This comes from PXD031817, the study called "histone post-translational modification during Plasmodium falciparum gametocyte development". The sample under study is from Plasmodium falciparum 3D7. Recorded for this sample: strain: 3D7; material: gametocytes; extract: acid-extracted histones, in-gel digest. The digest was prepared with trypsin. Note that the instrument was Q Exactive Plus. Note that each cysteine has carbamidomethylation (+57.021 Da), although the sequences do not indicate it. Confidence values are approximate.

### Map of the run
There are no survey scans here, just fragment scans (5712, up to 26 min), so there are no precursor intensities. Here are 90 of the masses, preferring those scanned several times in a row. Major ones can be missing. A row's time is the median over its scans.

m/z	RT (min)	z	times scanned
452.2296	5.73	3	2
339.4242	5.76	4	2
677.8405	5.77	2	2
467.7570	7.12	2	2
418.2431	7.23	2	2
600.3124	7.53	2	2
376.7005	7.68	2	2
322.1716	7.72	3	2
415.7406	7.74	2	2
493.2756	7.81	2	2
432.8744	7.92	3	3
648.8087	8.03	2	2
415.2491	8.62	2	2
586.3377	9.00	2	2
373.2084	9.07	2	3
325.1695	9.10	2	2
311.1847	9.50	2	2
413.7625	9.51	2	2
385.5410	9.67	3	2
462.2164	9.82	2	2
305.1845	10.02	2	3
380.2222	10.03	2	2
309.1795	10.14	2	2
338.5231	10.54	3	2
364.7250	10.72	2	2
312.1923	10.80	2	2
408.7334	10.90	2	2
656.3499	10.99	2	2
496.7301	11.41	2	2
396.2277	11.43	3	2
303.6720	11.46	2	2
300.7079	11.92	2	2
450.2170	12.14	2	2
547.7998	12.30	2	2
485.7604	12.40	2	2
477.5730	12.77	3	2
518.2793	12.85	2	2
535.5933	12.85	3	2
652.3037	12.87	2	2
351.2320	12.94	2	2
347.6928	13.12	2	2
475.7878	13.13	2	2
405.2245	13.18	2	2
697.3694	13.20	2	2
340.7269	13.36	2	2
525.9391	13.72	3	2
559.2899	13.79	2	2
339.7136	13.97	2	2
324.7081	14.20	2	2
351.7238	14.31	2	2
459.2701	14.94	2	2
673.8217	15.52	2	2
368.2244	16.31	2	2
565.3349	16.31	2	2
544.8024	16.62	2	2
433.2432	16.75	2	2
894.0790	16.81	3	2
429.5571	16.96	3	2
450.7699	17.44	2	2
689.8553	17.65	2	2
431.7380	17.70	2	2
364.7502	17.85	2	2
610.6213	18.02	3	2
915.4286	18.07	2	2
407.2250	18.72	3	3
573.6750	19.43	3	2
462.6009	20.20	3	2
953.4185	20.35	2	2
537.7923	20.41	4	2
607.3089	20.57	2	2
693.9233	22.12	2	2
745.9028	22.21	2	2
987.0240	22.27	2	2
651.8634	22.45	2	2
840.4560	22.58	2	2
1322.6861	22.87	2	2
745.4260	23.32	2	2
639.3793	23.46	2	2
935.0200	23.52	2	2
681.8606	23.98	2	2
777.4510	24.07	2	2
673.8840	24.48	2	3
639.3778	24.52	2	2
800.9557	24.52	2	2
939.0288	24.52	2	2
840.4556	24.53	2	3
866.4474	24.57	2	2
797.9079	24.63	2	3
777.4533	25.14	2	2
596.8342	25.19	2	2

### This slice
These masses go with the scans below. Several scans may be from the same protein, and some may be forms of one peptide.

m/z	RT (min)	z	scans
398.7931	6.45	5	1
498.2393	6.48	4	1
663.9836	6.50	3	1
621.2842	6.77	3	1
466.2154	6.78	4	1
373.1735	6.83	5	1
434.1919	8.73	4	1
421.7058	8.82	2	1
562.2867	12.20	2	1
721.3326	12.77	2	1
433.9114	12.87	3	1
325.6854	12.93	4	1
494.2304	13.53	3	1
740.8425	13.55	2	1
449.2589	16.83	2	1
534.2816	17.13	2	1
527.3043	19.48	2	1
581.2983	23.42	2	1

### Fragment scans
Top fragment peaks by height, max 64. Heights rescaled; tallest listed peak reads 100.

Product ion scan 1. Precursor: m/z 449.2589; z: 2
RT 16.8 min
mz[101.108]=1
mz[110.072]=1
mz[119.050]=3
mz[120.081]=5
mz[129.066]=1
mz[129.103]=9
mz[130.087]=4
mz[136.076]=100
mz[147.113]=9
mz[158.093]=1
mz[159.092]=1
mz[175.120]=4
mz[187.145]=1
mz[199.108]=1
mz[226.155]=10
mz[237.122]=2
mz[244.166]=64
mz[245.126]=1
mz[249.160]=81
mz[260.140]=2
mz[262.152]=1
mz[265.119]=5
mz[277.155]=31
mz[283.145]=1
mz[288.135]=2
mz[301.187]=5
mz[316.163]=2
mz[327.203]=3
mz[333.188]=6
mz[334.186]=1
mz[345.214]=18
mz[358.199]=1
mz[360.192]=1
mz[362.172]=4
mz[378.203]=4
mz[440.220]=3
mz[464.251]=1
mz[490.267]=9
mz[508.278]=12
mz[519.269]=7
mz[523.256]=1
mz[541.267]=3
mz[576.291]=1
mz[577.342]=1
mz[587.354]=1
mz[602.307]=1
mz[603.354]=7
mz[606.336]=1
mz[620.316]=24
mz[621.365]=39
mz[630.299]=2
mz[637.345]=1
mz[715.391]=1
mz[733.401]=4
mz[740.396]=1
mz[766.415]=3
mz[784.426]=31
Putative peptide: IYIYTPK
Estimated probability: 0.99
Source protein: Secreted ookinete protein, putative (PF3D7_0513700, A0A5K1K8W5)
Ion assignments:
y1 147.113
y2 244.166
y3 345.214
y4 508.278
y5 621.365
y6 784.426
b2 277.155
y1-H2O 129.103
y1-NH3 130.087
y2-H2O 226.155
y3-H2O 327.203
y4-H2O 490.267
y5-H2O 603.354
y6-H2O 766.415
a2 249.160
int(TP) 199.108
int(YT-CO) 237.122
int(YT) 265.119
int(IYT-H2O) 360.192
int(YTP) 362.172
int(IYT) 378.203
int(YIY) 440.220
int(YIYT) 541.267
K immonium 101.108
Y immonium 136.076

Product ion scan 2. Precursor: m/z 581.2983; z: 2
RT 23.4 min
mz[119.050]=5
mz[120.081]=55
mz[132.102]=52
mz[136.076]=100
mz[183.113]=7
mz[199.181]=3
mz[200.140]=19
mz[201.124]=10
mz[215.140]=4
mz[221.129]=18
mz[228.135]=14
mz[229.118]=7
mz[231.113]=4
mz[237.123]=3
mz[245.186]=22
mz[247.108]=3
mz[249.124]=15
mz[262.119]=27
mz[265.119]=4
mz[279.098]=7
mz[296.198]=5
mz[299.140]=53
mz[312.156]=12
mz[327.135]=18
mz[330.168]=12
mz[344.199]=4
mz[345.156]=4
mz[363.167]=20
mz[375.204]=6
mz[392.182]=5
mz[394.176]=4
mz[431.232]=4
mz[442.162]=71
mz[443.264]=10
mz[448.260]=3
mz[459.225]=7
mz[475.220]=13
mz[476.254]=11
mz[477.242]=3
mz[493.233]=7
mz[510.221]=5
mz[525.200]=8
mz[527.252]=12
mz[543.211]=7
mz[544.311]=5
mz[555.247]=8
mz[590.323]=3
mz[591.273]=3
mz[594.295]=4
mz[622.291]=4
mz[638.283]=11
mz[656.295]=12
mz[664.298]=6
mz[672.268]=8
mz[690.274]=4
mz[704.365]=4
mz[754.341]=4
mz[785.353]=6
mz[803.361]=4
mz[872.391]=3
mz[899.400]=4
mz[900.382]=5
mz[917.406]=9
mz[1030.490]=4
Putative peptide: YYDITFNLI
Estimated probability: 0.99
Source protein: Secreted ookinete protein, putative (PF3D7_0513700, A0A5K1K8W5)
Ion assignments:
y1 132.102
y2 245.186
b2 327.135
b3 442.162
b4 555.247
b5 656.295
b6 803.361
b7 917.406
b8 1030.490
y5-NH3 590.323
b5-H2O 638.283
b6-H2O 785.353
b7-H2O 899.400
b7-NH3 900.382
a2 299.140
a4 527.252
int(NL-CO) 200.140
int(DI-CO) 201.124
int(IT) 215.140
int(TF-CO) 221.129
int(NL) 228.135
int(DI) 229.118
int(TF-H2O) 231.113
int(TF) 249.124
int(FN) 262.119
int(YD) 279.098
int(DIT-H2O) 312.156
int(DIT) 330.168
int(TFN-H2O) 345.156
int(TFN) 363.167
int(FNL) 375.204
int(YDI) 392.182
int(ITFN) 476.254
int(YDIT) 493.233
F immonium 120.081
Y immonium 136.076

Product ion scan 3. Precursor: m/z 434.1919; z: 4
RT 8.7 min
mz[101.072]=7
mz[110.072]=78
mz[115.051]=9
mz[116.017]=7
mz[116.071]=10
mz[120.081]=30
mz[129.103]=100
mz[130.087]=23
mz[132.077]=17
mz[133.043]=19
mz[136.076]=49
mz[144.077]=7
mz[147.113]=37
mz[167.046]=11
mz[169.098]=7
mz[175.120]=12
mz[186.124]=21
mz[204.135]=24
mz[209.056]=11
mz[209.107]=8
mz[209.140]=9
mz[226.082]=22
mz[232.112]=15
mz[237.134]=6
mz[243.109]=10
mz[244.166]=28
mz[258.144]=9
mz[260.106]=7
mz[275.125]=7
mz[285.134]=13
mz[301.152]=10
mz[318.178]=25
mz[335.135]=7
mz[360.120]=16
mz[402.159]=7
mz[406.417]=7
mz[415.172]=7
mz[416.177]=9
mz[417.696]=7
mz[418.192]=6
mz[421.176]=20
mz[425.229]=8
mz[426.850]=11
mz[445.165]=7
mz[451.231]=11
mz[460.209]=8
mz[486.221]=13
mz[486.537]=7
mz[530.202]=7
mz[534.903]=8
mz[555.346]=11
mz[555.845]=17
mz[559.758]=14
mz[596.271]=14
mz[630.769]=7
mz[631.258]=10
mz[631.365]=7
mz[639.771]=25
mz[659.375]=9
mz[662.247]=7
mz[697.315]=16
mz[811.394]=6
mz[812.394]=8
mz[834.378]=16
Putative peptide: NQNVCFHHTYDNGK
Estimated probability: 0.99
Source protein: Secreted ookinete protein, putative (PF3D7_0513700, A0A5K1K8W5)
Ion assignments:
y1 147.113
y2 204.135
y3 318.178
y5 596.271
y6 697.315
y7 834.378
y7^2+ 417.696
y8^2+ 486.221
y9^2+ 559.758
y10^2+ 639.771
y10^3+ 426.850
b2 243.109
y1-H2O 129.103
y1-NH3 130.087
y2-H2O 186.124
y3-NH3 301.152
y4-NH3 416.177
y10-H2O^2+ 630.769
y10-NH3^2+ 631.258
b2-NH3 226.082
int(VC-CO) 232.112
int(VC) 260.106
int(HH) 275.125
int(FH) 285.134
int(CFH) 445.165
Q immonium 101.072
H immonium 110.072
F immonium 120.081
C(cam) immonium 133.043
Y immonium 136.076

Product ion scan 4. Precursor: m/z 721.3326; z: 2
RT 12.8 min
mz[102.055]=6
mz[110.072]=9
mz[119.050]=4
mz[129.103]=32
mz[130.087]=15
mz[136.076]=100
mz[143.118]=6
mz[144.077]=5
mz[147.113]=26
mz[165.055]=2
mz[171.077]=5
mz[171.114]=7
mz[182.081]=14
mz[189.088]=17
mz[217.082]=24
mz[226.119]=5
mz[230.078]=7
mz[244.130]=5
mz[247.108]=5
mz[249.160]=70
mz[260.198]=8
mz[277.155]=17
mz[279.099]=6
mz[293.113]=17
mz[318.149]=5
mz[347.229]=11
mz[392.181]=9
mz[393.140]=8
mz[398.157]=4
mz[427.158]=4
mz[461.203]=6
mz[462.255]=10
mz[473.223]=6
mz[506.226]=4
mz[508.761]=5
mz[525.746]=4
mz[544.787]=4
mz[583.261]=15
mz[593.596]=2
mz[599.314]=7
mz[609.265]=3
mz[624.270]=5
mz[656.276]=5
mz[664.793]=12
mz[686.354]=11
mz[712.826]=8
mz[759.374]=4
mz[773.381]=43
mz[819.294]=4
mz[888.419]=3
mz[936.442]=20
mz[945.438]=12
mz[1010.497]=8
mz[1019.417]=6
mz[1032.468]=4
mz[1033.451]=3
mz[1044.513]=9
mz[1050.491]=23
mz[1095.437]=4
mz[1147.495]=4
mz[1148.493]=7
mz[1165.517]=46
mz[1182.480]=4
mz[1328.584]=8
Putative peptide: LYDNYSSHDSLK
Estimated probability: 0.99
Source protein: Coatomer subunit epsilon, putative (PF3D7_0808400, C0H4T1)
Ion assignments:
y1 147.113
y2 260.198
y3 347.229
y4 462.255
y5 599.314
y6 686.354
y7 773.381
y8 936.442
y9 1050.491
y9^2+ 525.746
y10 1165.517
y10^2+ 583.261
y11 1328.584
y11^2+ 664.793
b2 277.155
b3 392.181
b4 506.226
b9 1095.437
b10 1182.480
y1-H2O 129.103
y1-NH3 130.087
y9-H2O 1032.468
y9-NH3 1033.451
y10-H2O 1147.495
y10-NH3 1148.493
y11-NH3^2+ 656.276
a2 249.160
precursor-NH3^2+ 712.826
int(DN) 230.078
int(YD) 279.099
int(YDN) 393.140
int(SSHD) 427.158
H immonium 110.072
Y immonium 136.076

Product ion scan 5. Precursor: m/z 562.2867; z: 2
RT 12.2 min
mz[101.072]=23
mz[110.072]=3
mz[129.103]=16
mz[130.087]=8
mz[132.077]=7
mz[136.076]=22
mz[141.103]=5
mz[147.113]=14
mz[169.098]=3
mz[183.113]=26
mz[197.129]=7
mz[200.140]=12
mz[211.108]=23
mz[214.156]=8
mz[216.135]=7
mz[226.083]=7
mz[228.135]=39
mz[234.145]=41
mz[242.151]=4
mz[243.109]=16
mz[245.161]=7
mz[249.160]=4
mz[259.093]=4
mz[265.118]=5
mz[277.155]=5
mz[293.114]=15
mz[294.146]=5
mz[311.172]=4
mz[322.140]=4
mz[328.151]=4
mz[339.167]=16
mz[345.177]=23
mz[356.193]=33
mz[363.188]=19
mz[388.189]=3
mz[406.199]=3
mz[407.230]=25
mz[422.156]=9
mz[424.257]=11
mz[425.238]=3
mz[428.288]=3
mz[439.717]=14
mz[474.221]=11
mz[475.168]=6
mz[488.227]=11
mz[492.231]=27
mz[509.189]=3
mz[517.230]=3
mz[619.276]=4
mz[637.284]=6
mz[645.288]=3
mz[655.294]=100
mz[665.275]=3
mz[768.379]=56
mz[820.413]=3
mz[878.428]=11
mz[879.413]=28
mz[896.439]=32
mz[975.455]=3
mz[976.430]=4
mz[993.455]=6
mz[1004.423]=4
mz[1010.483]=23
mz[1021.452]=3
Putative peptide: LNQIYEESK
Estimated probability: 0.99
Source protein: Secreted ookinete protein, putative (PF3D7_0513700, A0A5K1K8W5)
Ion assignments:
y1 147.113
y2 234.145
y3 363.188
y4 492.231
y5 655.294
y5^2+ 328.151
y6 768.379
y7 896.439
y8 1010.483
b2 228.135
b3 356.193
y1-H2O 129.103
y1-NH3 130.087
y2-H2O 216.135
y3-H2O 345.177
y4-H2O 474.221
y5-H2O 637.284
y7-H2O 878.428
y7-NH3 879.413
y7-H2O^2+ 439.717
y8-NH3 993.455
b2-NH3 211.108
b3-NH3 339.167
a2 200.140
int(QI-CO) 214.156
int(QI) 242.151
int(NQ) 243.109
int(IY-CO) 249.160
int(EE) 259.093
int(YE-CO) 265.118
int(IY) 277.155
int(YE) 293.114
int(IYE-H2O) 388.189
int(IYE) 406.199
int(YEE) 422.156
int(YEES) 509.189
Q immonium 101.072
Y immonium 136.076

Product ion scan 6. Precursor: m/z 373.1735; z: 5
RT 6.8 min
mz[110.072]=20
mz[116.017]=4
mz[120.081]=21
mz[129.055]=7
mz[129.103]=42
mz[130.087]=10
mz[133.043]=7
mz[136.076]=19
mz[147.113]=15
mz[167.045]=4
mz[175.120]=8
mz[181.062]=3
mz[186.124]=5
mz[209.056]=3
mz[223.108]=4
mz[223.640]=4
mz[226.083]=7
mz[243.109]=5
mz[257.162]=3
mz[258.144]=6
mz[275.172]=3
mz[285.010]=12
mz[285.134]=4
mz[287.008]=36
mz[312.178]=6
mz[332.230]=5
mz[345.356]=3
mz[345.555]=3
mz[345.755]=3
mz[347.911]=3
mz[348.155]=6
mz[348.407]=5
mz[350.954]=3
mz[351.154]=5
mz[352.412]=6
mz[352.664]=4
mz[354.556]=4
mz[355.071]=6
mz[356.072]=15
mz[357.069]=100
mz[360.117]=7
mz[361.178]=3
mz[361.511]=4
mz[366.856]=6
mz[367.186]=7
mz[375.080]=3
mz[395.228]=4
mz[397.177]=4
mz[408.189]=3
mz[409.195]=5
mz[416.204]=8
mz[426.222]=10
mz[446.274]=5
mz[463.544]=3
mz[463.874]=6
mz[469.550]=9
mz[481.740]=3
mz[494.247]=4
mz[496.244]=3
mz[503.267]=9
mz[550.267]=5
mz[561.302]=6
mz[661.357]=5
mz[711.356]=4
Against scan 3, this peptide measures about 128.09 Da heavier. Recurring here: that scan's b2 and y1. Shifted by that mass, divided by the ion's charge: scan 3's y2 to 332.230 (y3 here), y3 to 446.274 (y4 here), y7^2+ to 481.740 (y8^2+ here), y8^2+ to 550.267 (y9^2+ here), y10^3+ to 469.550 (y11^3+ here).
Putative peptide: NQNVCFHHTYDNGKK
Estimated probability: 0.99
Source protein: Secreted ookinete protein, putative (PF3D7_0513700, A0A5K1K8W5)
Ion assignments:
y1 147.113
y3 332.230
y4 446.274
y4^2+ 223.640
y5 561.302
y8^2+ 481.740
y9^2+ 550.267
y9^3+ 367.186
y10^3+ 416.204
y11^3+ 469.550
b2 243.109
y1-H2O 129.103
y1-NH3 130.087
b2-NH3 226.083
H immonium 110.072
F immonium 120.081
C(cam) immonium 133.043
Y immonium 136.076

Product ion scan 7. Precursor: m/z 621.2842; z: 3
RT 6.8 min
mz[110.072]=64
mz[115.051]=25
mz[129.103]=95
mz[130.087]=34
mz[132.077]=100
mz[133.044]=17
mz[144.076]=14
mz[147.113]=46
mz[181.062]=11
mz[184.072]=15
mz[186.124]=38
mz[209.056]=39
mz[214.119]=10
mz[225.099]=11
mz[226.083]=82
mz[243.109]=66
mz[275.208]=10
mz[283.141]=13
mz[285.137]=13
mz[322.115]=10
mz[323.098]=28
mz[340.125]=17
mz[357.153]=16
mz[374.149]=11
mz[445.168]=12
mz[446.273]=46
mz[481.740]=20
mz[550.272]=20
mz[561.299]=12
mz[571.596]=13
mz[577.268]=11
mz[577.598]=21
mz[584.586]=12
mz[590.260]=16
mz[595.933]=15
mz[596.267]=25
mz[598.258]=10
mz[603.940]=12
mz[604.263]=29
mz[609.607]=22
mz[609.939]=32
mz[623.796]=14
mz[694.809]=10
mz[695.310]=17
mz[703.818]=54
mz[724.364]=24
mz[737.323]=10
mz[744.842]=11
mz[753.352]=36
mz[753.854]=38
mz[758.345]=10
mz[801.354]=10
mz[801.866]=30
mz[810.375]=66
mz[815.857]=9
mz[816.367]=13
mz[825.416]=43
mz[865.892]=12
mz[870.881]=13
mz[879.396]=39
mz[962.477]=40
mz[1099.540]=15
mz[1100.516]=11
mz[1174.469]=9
The same neutral mass as scan 6, at another charge and at about the same time. Recurring here: scan 6's b2, y1, y4, y5, y8^2+ and y9^2+.
Putative peptide: NQNVCFHHTYDNGKK
Estimated probability: 0.99
Source protein: Secreted ookinete protein, putative (PF3D7_0513700, A0A5K1K8W5)
Ion assignments:
y1 147.113
y2 275.208
y4 446.273
y5 561.299
y6 724.364
y7 825.416
y8 962.477
y8^2+ 481.740
y9 1099.540
y9^2+ 550.272
y11^2+ 703.818
y12^2+ 753.352
y13^2+ 810.375
b2 243.109
b3 357.153
y1-H2O 129.103
y1-NH3 130.087
y11-H2O^2+ 694.809
y11-NH3^2+ 695.310
y12-NH3^2+ 744.842
y13-NH3^2+ 801.866
y14-NH3^2+ 865.892
b2-H2O 225.099
b2-NH3 226.083
b3-NH3 340.125
int(GK) 186.124
int(NV) 214.119
int(FH) 285.137
int(NVC) 374.149
int(CFH) 445.168
H immonium 110.072
C(cam) immonium 133.044
y12^2+ 13C 753.854

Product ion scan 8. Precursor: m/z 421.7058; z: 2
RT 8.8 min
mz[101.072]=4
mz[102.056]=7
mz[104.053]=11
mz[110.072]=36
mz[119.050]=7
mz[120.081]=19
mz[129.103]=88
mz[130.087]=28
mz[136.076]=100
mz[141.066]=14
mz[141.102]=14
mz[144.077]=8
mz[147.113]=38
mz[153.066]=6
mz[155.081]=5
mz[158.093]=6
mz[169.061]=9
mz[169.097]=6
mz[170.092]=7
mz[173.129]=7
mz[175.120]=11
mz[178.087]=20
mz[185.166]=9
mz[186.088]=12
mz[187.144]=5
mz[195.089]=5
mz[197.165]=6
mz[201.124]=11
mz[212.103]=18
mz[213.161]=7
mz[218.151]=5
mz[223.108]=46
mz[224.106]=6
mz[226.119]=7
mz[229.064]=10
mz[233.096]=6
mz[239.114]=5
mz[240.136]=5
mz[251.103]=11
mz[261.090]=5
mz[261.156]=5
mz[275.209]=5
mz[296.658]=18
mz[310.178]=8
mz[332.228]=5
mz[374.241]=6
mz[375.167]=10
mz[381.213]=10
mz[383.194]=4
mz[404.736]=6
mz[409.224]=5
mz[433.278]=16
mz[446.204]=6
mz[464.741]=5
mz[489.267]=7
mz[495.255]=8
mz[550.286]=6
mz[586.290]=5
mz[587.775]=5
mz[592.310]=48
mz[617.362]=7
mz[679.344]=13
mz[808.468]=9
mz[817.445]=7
Putative peptide: YSPNYAK
Estimated probability: 0.99
Source protein: Protein FAM136A (PF3D7_0213700, O96217)
Ion assignments:
y1 147.113
y2 218.151
y3 381.213
y4 495.255
y5 592.310
y5^2+ 296.658
y6 679.344
b2 251.103
y1-H2O 129.103
y1-NH3 130.087
y2-NH3 201.124
b2-H2O 233.096
a2 223.108
int(PN) 212.103
int(PNY) 375.167
int(PNYA) 446.204
Y immonium 136.076

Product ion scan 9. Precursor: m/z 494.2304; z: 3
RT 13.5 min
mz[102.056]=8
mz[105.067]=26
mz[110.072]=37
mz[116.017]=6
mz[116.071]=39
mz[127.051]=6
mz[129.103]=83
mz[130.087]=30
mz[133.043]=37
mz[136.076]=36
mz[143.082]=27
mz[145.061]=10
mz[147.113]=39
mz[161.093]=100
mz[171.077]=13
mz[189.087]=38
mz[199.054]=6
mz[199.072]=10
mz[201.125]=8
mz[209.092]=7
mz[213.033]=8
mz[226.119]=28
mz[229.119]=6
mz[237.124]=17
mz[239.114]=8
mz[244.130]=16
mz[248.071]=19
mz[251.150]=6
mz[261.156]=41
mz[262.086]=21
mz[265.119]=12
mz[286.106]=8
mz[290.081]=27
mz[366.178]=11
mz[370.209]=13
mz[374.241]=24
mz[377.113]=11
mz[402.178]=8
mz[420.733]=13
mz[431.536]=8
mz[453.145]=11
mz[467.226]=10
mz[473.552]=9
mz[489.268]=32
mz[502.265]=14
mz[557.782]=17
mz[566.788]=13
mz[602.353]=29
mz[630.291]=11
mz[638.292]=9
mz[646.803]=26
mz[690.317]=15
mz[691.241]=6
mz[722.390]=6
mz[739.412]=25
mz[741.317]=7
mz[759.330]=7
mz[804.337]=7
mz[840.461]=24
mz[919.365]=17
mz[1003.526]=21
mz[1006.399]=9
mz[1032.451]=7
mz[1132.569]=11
Putative peptide: TSCEYTHIDINK
Estimated probability: 0.99
Source protein: Secreted ookinete protein, putative (PF3D7_0513700, A0A5K1K8W5)
Ion assignments:
y1 147.113
y2 261.156
y3 374.241
y4 489.268
y5 602.353
y6 739.412
y6^2+ 370.209
y7 840.461
y7^2+ 420.733
y8 1003.526
y8^2+ 502.265
y9 1132.569
y9^2+ 566.788
y10^2+ 646.803
y10^3+ 431.536
y11^2+ 690.317
b2 189.087
y1-H2O 129.103
y1-NH3 130.087
y2-NH3 244.130
y6-NH3 722.390
y9-H2O^2+ 557.782
y10-NH3^2+ 638.292
b2-H2O 171.077
a2 161.093
int(ID-CO) 201.125
int(ID) 229.119
int(YT-CO) 237.124
int(TH) 239.114
int(SC) 248.071
int(HI) 251.150
int(CE-CO) 262.086
int(YT) 265.119
int(CE) 290.081
int(HID) 366.178
int(SCE) 377.113
int(YTH) 402.178
int(CEY) 453.145
int(THID) 467.226
E immonium 102.056
H immonium 110.072
C(cam) immonium 133.043
Y immonium 136.076

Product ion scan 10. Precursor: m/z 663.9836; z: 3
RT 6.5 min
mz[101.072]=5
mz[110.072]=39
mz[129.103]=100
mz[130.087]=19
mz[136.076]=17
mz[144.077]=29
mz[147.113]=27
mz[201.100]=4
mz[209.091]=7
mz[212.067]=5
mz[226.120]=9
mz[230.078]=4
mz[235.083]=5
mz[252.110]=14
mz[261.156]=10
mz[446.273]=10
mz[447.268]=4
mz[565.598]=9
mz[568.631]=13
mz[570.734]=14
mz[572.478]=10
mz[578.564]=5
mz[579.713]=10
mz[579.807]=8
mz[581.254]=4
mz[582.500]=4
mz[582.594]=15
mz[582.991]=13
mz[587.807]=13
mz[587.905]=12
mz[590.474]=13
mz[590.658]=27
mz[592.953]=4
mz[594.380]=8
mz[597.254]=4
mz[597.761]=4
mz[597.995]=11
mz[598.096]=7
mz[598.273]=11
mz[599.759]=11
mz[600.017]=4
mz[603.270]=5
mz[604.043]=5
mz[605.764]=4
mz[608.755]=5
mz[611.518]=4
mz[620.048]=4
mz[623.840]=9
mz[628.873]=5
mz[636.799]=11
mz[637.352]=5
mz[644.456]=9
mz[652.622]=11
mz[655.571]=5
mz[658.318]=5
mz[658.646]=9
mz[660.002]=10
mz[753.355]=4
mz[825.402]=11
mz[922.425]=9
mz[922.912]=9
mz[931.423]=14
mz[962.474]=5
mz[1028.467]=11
Relative to scan 7, this peptide measures about 128.10 Da heavier. Recurring here: that scan's y1, y4, y7, y8 and y12^2+.
Putative peptide: KNQNVCFHHTYDNGKK
Estimated probability: 0.90
Source protein: Secreted ookinete protein, putative (PF3D7_0513700, A0A5K1K8W5)
Ion assignments:
y1 147.113
y4 446.273
y7 825.402
y8 962.474
y12^2+ 753.355
y15^2+ 931.423
b8 1028.467
b15^2+ 922.425
y1-H2O 129.103
y1-NH3 130.087
y15-NH3^2+ 922.912
b2-NH3 226.120
precursor-NH3^3+ 658.318
Q immonium 101.072
H immonium 110.072
Y immonium 136.076

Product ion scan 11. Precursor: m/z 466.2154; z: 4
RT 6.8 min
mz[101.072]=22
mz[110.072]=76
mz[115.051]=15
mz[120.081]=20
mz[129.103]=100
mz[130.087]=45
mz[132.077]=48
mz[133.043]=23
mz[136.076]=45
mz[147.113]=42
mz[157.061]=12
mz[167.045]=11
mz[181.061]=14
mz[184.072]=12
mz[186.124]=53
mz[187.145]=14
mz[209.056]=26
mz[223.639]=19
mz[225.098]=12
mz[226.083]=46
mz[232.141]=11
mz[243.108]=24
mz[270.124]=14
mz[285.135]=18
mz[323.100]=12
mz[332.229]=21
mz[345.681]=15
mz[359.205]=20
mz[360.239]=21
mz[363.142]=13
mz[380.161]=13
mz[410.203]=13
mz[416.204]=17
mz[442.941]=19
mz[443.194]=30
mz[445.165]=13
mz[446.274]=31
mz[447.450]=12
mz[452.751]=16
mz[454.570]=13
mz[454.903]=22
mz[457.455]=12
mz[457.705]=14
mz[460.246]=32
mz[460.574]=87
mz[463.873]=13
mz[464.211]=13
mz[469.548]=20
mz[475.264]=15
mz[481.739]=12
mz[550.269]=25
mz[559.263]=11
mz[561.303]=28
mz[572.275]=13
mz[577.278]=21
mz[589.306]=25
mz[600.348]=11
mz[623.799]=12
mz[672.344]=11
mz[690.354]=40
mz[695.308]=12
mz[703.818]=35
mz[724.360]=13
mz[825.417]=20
Same neutral mass as scan 6, at another charge and at about the same time. Shared peaks include that scan's y3, y4, y4^2+, y5, y8^2+, y9^2+, y10^3+ and y11^3+.
Putative peptide: NQNVCFHHTYDNGKK
Estimated probability: 0.99
Source protein: Secreted ookinete protein, putative (PF3D7_0513700, A0A5K1K8W5)
Ion assignments:
y1 147.113
y3 332.229
y4 446.274
y4^2+ 223.639
y5 561.303
y6 724.360
y7 825.417
y8^2+ 481.739
y9^2+ 550.269
y10^2+ 623.799
y10^3+ 416.204
y11^2+ 703.818
y11^3+ 469.548
b2 243.108
b9^3+ 380.161
y1-H2O 129.103
y1-NH3 130.087
y11-NH3^2+ 695.308
b2-H2O 225.098
b2-NH3 226.083
int(CFH) 445.165
Q immonium 101.072
H immonium 110.072
F immonium 120.081
C(cam) immonium 133.043
Y immonium 136.076

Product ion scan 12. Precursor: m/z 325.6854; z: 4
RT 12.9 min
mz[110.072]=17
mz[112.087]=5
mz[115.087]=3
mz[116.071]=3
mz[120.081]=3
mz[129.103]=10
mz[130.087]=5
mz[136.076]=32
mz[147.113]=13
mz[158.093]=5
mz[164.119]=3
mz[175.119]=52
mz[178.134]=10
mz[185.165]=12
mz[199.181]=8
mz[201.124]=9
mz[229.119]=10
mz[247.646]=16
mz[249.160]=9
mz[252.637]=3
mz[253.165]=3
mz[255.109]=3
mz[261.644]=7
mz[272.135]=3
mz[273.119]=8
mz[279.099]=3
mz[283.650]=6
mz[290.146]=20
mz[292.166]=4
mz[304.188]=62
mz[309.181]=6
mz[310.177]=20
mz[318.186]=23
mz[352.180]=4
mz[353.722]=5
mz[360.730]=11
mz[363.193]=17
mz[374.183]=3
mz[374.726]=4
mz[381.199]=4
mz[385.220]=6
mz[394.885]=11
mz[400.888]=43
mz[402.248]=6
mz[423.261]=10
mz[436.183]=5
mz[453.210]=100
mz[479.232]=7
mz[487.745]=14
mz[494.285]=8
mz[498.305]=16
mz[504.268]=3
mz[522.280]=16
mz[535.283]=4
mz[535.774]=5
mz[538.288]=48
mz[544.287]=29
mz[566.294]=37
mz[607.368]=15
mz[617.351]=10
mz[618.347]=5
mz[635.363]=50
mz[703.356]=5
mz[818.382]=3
Putative peptide: VLIRDHLYDR
Estimated probability: 0.99
Source protein: Secreted ookinete protein, putative (PF3D7_0513700, A0A5K1K8W5)
Ion assignments:
y1 175.119
y2 290.146
y3 453.210
y4 566.294
y4^2+ 283.650
y5 703.356
y5^2+ 352.180
y6 818.382
y7^2+ 487.745
y8^2+ 544.287
y8^3+ 363.193
y9^3+ 400.888
y1-NH3 158.093
y2-H2O 272.135
y2-NH3 273.119
y3-NH3 436.183
y7-NH3^2+ 479.232
y8-H2O^2+ 535.283
y8-NH3^2+ 535.774
a2 185.165
int(YD) 279.099
int(IRD) 385.220
int(LIRD) 498.305
int(IRDH) 522.280
H immonium 110.072
R-NH3 immonium 112.087
Y immonium 136.076

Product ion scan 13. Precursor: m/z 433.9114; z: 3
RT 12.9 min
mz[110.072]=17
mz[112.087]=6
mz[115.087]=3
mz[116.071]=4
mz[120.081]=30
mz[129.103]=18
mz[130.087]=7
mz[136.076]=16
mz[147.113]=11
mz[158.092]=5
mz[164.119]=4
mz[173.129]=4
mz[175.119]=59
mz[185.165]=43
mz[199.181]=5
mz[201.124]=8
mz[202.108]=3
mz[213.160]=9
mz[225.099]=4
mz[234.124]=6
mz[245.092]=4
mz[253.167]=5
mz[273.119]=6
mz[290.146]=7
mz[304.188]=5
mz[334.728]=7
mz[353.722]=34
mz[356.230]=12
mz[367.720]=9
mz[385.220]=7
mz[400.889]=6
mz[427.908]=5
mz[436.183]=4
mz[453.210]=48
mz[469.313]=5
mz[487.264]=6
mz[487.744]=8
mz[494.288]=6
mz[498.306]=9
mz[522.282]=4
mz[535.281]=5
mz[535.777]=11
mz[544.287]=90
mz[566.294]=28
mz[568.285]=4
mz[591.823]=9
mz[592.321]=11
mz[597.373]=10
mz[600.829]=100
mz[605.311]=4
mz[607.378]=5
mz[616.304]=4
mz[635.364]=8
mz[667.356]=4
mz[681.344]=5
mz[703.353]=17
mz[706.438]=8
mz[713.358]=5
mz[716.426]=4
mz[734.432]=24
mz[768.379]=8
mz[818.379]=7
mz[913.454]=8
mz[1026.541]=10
Same neutral mass as scan 12, at another charge and at about the same time. Recurring here: that scan's y2, y3, y4, y5, y6, y7^2+, y8^2+ and y9^3+.
Putative peptide: VLIRDHLYDR
Estimated probability: 0.99
Source protein: Secreted ookinete protein, putative (PF3D7_0513700, A0A5K1K8W5)
Ion assignments:
y1 175.119
y2 290.146
y3 453.210
y4 566.294
y5 703.353
y6 818.379
y7^2+ 487.744
y8^2+ 544.287
y9^2+ 600.829
y9^3+ 400.889
b2 213.160
b5 597.373
b6 734.432
b6^2+ 367.720
y1-NH3 158.092
y2-NH3 273.119
y3-NH3 436.183
y8-H2O^2+ 535.281
y8-NH3^2+ 535.777
y9-H2O^2+ 591.823
y9-NH3^2+ 592.321
b6-H2O 716.426
a2 185.165
a6 706.438
precursor-H2O^3+ 427.908
int(IRD) 385.220
int(LIRD) 498.306
int(IRDH) 522.282
H immonium 110.072
R-NH3 immonium 112.087
Y immonium 136.076

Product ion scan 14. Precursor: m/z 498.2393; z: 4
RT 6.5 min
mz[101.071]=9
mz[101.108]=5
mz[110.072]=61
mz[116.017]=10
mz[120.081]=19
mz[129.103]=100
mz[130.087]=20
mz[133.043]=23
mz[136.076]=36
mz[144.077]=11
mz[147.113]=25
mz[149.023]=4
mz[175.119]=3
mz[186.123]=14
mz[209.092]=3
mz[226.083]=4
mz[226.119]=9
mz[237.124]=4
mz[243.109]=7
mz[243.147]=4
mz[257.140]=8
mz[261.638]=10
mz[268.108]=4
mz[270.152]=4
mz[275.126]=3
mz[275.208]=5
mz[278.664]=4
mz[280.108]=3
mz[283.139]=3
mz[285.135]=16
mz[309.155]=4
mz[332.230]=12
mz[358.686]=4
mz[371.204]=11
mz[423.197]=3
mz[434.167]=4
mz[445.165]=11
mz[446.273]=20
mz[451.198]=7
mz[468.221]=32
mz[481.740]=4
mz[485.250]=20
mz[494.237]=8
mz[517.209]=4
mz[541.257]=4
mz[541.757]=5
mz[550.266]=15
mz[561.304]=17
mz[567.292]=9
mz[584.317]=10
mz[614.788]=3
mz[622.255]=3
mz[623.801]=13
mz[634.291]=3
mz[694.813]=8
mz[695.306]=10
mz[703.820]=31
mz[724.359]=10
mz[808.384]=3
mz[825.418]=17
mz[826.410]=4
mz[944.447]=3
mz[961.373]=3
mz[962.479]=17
Same neutral mass as scan 10, at another charge and at about the same time. Shared peaks include scan 10's y1, y4, y7 and y8.
Putative peptide: KNQNVCFHHTYDNGKK
Estimated probability: 0.99
Source protein: Secreted ookinete protein, putative (PF3D7_0513700, A0A5K1K8W5)
Ion assignments:
y1 147.113
y2 275.208
y3 332.230
y4 446.273
y5 561.304
y6 724.359
y7 825.418
y8 962.479
y8^2+ 481.740
y9^2+ 550.266
y10^2+ 623.801
y11^2+ 703.820
b2 243.147
b3 371.204
b4 485.250
b5 584.317
y1-H2O 129.103
y1-NH3 130.087
y7-NH3 808.384
y8-H2O 944.447
y9-H2O^2+ 541.257
y9-NH3^2+ 541.757
y10-H2O^2+ 614.788
y11-H2O^2+ 694.813
y11-NH3^2+ 695.306
b2-NH3 226.119
b4-NH3 468.221
b5-NH3 567.292
a1 101.108
int(GK) 186.123
int(NQ) 243.109
int(FH-CO) 257.140
int(HH) 275.126
int(FH) 285.135
int(CFH) 445.165
int(HTYD) 517.209
Q immonium 101.071
H immonium 110.072
F immonium 120.081
C(cam) immonium 133.043
Y immonium 136.076

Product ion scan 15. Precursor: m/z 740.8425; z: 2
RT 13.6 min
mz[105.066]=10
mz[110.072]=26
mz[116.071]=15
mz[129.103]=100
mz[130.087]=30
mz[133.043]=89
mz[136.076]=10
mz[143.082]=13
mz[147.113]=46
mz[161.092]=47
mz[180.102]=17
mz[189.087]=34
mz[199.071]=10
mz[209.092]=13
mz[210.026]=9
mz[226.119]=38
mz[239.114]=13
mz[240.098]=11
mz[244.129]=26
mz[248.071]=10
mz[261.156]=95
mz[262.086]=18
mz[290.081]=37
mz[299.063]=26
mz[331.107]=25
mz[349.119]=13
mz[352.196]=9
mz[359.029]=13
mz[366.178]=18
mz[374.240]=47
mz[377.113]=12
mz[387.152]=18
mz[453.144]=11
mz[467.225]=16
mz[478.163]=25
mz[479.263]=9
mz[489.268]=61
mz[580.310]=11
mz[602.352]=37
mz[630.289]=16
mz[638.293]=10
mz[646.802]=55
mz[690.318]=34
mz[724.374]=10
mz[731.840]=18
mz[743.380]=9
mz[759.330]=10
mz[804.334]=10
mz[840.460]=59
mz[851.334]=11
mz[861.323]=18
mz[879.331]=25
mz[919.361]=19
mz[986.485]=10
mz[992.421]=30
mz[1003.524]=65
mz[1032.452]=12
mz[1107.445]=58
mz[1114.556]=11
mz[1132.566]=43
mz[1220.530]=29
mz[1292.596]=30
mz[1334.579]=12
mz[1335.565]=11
The same neutral mass as scan 9, at another charge and at about the same time. Recurring here: scan 9's y3, y4, y5, y7, y8, y9, y10^2+ and y11^2+.
Putative peptide: TSCEYTHIDINK
Estimated probability: 0.99
Source protein: Secreted ookinete protein, putative (PF3D7_0513700, A0A5K1K8W5)
Ion assignments:
y1 147.113
y2 261.156
y3 374.240
y4 489.268
y5 602.352
y7 840.460
y8 1003.524
y9 1132.566
y10 1292.596
y10^2+ 646.802
y11^2+ 690.318
b2 189.087
b3 349.119
b4 478.163
b7 879.331
b8 992.421
b9 1107.445
b10 1220.530
b11 1334.579
y1-H2O 129.103
y1-NH3 130.087
y2-NH3 244.129
y9-H2O 1114.556
y10-NH3^2+ 638.293
b3-H2O 331.107
b7-H2O 861.323
a2 161.092
a7 851.334
precursor-H2O^2+ 731.840
int(TH) 239.114
int(SC) 248.071
int(CE-CO) 262.086
int(CE) 290.081
int(THI) 352.196
int(HID) 366.178
int(SCE) 377.113
int(CEY) 453.144
int(THID) 467.225
int(HIDI) 479.263
H immonium 110.072
C(cam) immonium 133.043
Y immonium 136.076

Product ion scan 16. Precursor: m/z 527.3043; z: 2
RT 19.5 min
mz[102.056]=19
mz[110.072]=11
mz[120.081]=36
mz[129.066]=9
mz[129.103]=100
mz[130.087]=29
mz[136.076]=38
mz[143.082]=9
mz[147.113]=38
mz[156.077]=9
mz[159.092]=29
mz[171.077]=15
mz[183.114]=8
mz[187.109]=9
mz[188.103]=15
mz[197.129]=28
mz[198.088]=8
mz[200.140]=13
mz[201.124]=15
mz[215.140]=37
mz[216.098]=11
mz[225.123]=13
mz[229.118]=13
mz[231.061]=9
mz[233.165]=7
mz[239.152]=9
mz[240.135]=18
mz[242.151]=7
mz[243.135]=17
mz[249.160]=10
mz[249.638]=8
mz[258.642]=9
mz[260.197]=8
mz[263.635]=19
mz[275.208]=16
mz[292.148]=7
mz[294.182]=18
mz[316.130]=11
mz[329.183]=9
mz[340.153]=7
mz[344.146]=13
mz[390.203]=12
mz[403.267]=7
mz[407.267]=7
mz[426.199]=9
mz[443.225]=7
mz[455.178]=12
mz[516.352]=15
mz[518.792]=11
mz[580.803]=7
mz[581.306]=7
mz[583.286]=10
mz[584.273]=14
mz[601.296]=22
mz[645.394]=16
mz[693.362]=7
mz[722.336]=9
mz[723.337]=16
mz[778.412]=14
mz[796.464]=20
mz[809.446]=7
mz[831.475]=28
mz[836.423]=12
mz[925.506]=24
Putative peptide: KEFIEIFK
Estimated probability: 0.99
Source protein: Secreted ookinete protein, putative (PF3D7_0513700, A0A5K1K8W5)
Ion assignments:
y1 147.113
y2 294.182
y3 407.267
y6 796.464
y7 925.506
y1-H2O 129.103
y1-NH3 130.087
b2-H2O 240.135
precursor-NH3^2+ 518.792
E immonium 102.056
F immonium 120.081

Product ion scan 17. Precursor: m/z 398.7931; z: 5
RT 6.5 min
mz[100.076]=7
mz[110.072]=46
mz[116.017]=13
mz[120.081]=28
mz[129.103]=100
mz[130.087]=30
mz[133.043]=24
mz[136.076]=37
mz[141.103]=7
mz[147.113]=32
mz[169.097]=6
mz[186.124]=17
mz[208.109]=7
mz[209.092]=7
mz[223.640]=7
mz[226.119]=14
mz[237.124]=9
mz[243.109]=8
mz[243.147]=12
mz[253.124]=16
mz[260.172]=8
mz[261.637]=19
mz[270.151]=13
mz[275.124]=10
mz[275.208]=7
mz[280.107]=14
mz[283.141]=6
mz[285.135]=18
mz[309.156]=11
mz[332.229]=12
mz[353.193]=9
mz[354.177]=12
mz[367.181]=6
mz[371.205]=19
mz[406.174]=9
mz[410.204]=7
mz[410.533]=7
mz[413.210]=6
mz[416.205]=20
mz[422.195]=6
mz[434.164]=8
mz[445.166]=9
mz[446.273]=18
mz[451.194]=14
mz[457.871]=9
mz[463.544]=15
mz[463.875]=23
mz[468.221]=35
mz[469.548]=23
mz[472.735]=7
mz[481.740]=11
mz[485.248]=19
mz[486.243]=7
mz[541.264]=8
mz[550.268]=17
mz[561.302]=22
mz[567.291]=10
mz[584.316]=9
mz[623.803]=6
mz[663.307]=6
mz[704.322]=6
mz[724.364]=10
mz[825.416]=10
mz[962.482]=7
The same neutral mass as scan 10, at another charge and at about the same time. The peaks in common include that scan's y1, y4 and y7.
Putative peptide: KNQNVCFHHTYDNGKK
Estimated probability: 0.99
Source protein: Secreted ookinete protein, putative (PF3D7_0513700, A0A5K1K8W5)
Ion assignments:
y1 147.113
y2 275.208
y3 332.229
y4 446.273
y4^2+ 223.640
y5 561.302
y6 724.364
y7 825.416
y7^2+ 413.210
y8^2+ 481.740
y9^2+ 550.268
y9^3+ 367.181
y10^2+ 623.803
y10^3+ 416.205
y11^3+ 469.548
b2 243.147
b3 371.205
b4 485.248
b5 584.316
y1-H2O 129.103
y1-NH3 130.087
y8-H2O^2+ 472.735
y9-H2O^2+ 541.264
b2-NH3 226.119
b3-H2O 353.193
b3-NH3 354.177
b4-NH3 468.221
b5-NH3 567.291
int(GK) 186.124
int(NQ) 243.109
int(HH) 275.124
int(FH) 285.135
int(FHH) 422.195
int(CFH) 445.166
H immonium 110.072
F immonium 120.081
C(cam) immonium 133.043
Y immonium 136.076

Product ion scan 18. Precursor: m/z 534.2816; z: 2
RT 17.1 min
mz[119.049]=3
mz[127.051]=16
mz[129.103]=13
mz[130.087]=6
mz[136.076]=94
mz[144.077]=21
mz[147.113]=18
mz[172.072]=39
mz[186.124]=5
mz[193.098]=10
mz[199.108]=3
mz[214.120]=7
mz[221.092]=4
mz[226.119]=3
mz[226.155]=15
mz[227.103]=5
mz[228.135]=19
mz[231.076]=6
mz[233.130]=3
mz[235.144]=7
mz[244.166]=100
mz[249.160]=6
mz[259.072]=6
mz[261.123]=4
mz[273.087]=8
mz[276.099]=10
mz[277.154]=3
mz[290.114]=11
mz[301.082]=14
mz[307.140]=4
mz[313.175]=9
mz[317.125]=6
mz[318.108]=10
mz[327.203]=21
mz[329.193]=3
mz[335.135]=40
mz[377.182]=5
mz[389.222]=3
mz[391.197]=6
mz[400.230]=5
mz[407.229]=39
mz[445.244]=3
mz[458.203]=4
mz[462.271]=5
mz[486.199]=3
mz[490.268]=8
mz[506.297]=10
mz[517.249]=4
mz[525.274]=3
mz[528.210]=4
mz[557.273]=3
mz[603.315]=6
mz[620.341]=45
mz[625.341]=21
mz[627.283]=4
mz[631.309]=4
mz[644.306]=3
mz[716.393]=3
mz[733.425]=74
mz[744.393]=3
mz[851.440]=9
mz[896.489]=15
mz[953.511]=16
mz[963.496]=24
Putative peptide: NGYLNVYPK
Estimated probability: 0.99
Source protein: Secreted ookinete protein, putative (PF3D7_0513700, A0A5K1K8W5)
Ion assignments:
y1 147.113
y2 244.166
y3 407.229
y4 506.297
y5 620.341
y6 733.425
y7 896.489
y8 953.511
b2 172.072
b3 335.135
y1-H2O 129.103
y1-NH3 130.087
y2-H2O 226.155
y3-H2O 389.222
y5-NH3 603.315
y6-NH3 716.393
b3-H2O 317.125
b3-NH3 318.108
b6-NH3 644.306
a2 144.077
a3 307.140
precursor-H2O^2+ 525.274
int(NV-CO) 186.124
int(GY-CO) 193.098
int(NV) 214.120
int(GY) 221.092
int(LN) 228.135
int(YP-CO) 233.130
int(YL-CO) 249.160
int(YP) 261.123
int(YL) 277.154
int(LNV) 327.203
int(NVY) 377.182
int(YLN) 391.197
int(YLNV) 490.268
Y immonium 136.076
Likely co-fragmented peptide: YVTSAPMPEPQAPGR, charge 3, m/z 534.27; its peaks: y3 329.193, y4 400.230, y6 625.341, y8 851.440

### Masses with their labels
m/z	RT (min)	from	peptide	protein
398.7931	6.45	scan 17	KNQNVCFHHTYDNGKK	Secreted ookinete protein, putative (A0A5K1K8W5)
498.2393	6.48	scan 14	KNQNVCFHHTYDNGKK	Secreted ookinete protein, putative (A0A5K1K8W5)
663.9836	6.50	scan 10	KNQNVCFHHTYDNGKK	Secreted ookinete protein, putative (A0A5K1K8W5)
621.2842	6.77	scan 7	NQNVCFHHTYDNGKK	Secreted ookinete protein, putative (A0A5K1K8W5)
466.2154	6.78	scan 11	NQNVCFHHTYDNGKK	Secreted ookinete protein, putative (A0A5K1K8W5)
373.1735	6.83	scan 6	NQNVCFHHTYDNGKK	Secreted ookinete protein, putative (A0A5K1K8W5)
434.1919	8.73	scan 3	NQNVCFHHTYDNGK	Secreted ookinete protein, putative (A0A5K1K8W5)
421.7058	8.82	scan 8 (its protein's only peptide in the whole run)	YSPNYAK	Protein FAM136A (O96217) (rests on one peptide)
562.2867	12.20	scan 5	LNQIYEESK	Secreted ookinete protein, putative (A0A5K1K8W5)
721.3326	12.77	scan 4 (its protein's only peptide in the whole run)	LYDNYSSHDSLK	Coatomer subunit epsilon, putative (C0H4T1) (rests on one peptide)
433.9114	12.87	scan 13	VLIRDHLYDR	Secreted ookinete protein, putative (A0A5K1K8W5)
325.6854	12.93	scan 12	VLIRDHLYDR	Secreted ookinete protein, putative (A0A5K1K8W5)
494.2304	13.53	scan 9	TSCEYTHIDINK	Secreted ookinete protein, putative (A0A5K1K8W5)
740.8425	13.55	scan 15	TSCEYTHIDINK	Secreted ookinete protein, putative (A0A5K1K8W5)
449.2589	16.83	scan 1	IYIYTPK	Secreted ookinete protein, putative (A0A5K1K8W5)
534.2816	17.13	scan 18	NGYLNVYPK	Secreted ookinete protein, putative (A0A5K1K8W5)
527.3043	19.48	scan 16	KEFIEIFK	Secreted ookinete protein, putative (A0A5K1K8W5)
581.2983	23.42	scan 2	YYDITFNLI	Secreted ookinete protein, putative (A0A5K1K8W5)

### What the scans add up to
- Scans 1, 2, 3, 5, 6, 7, 9, 10, 11, 12, 13, 14, 15, 16, 17 and 18: 10 peptides of Secreted ookinete protein, putative (PF3D7_0513700, A0A5K1K8W5). These scans cover residues 608-619, 645-695, 700-707 and 727-735 of its 735 residues.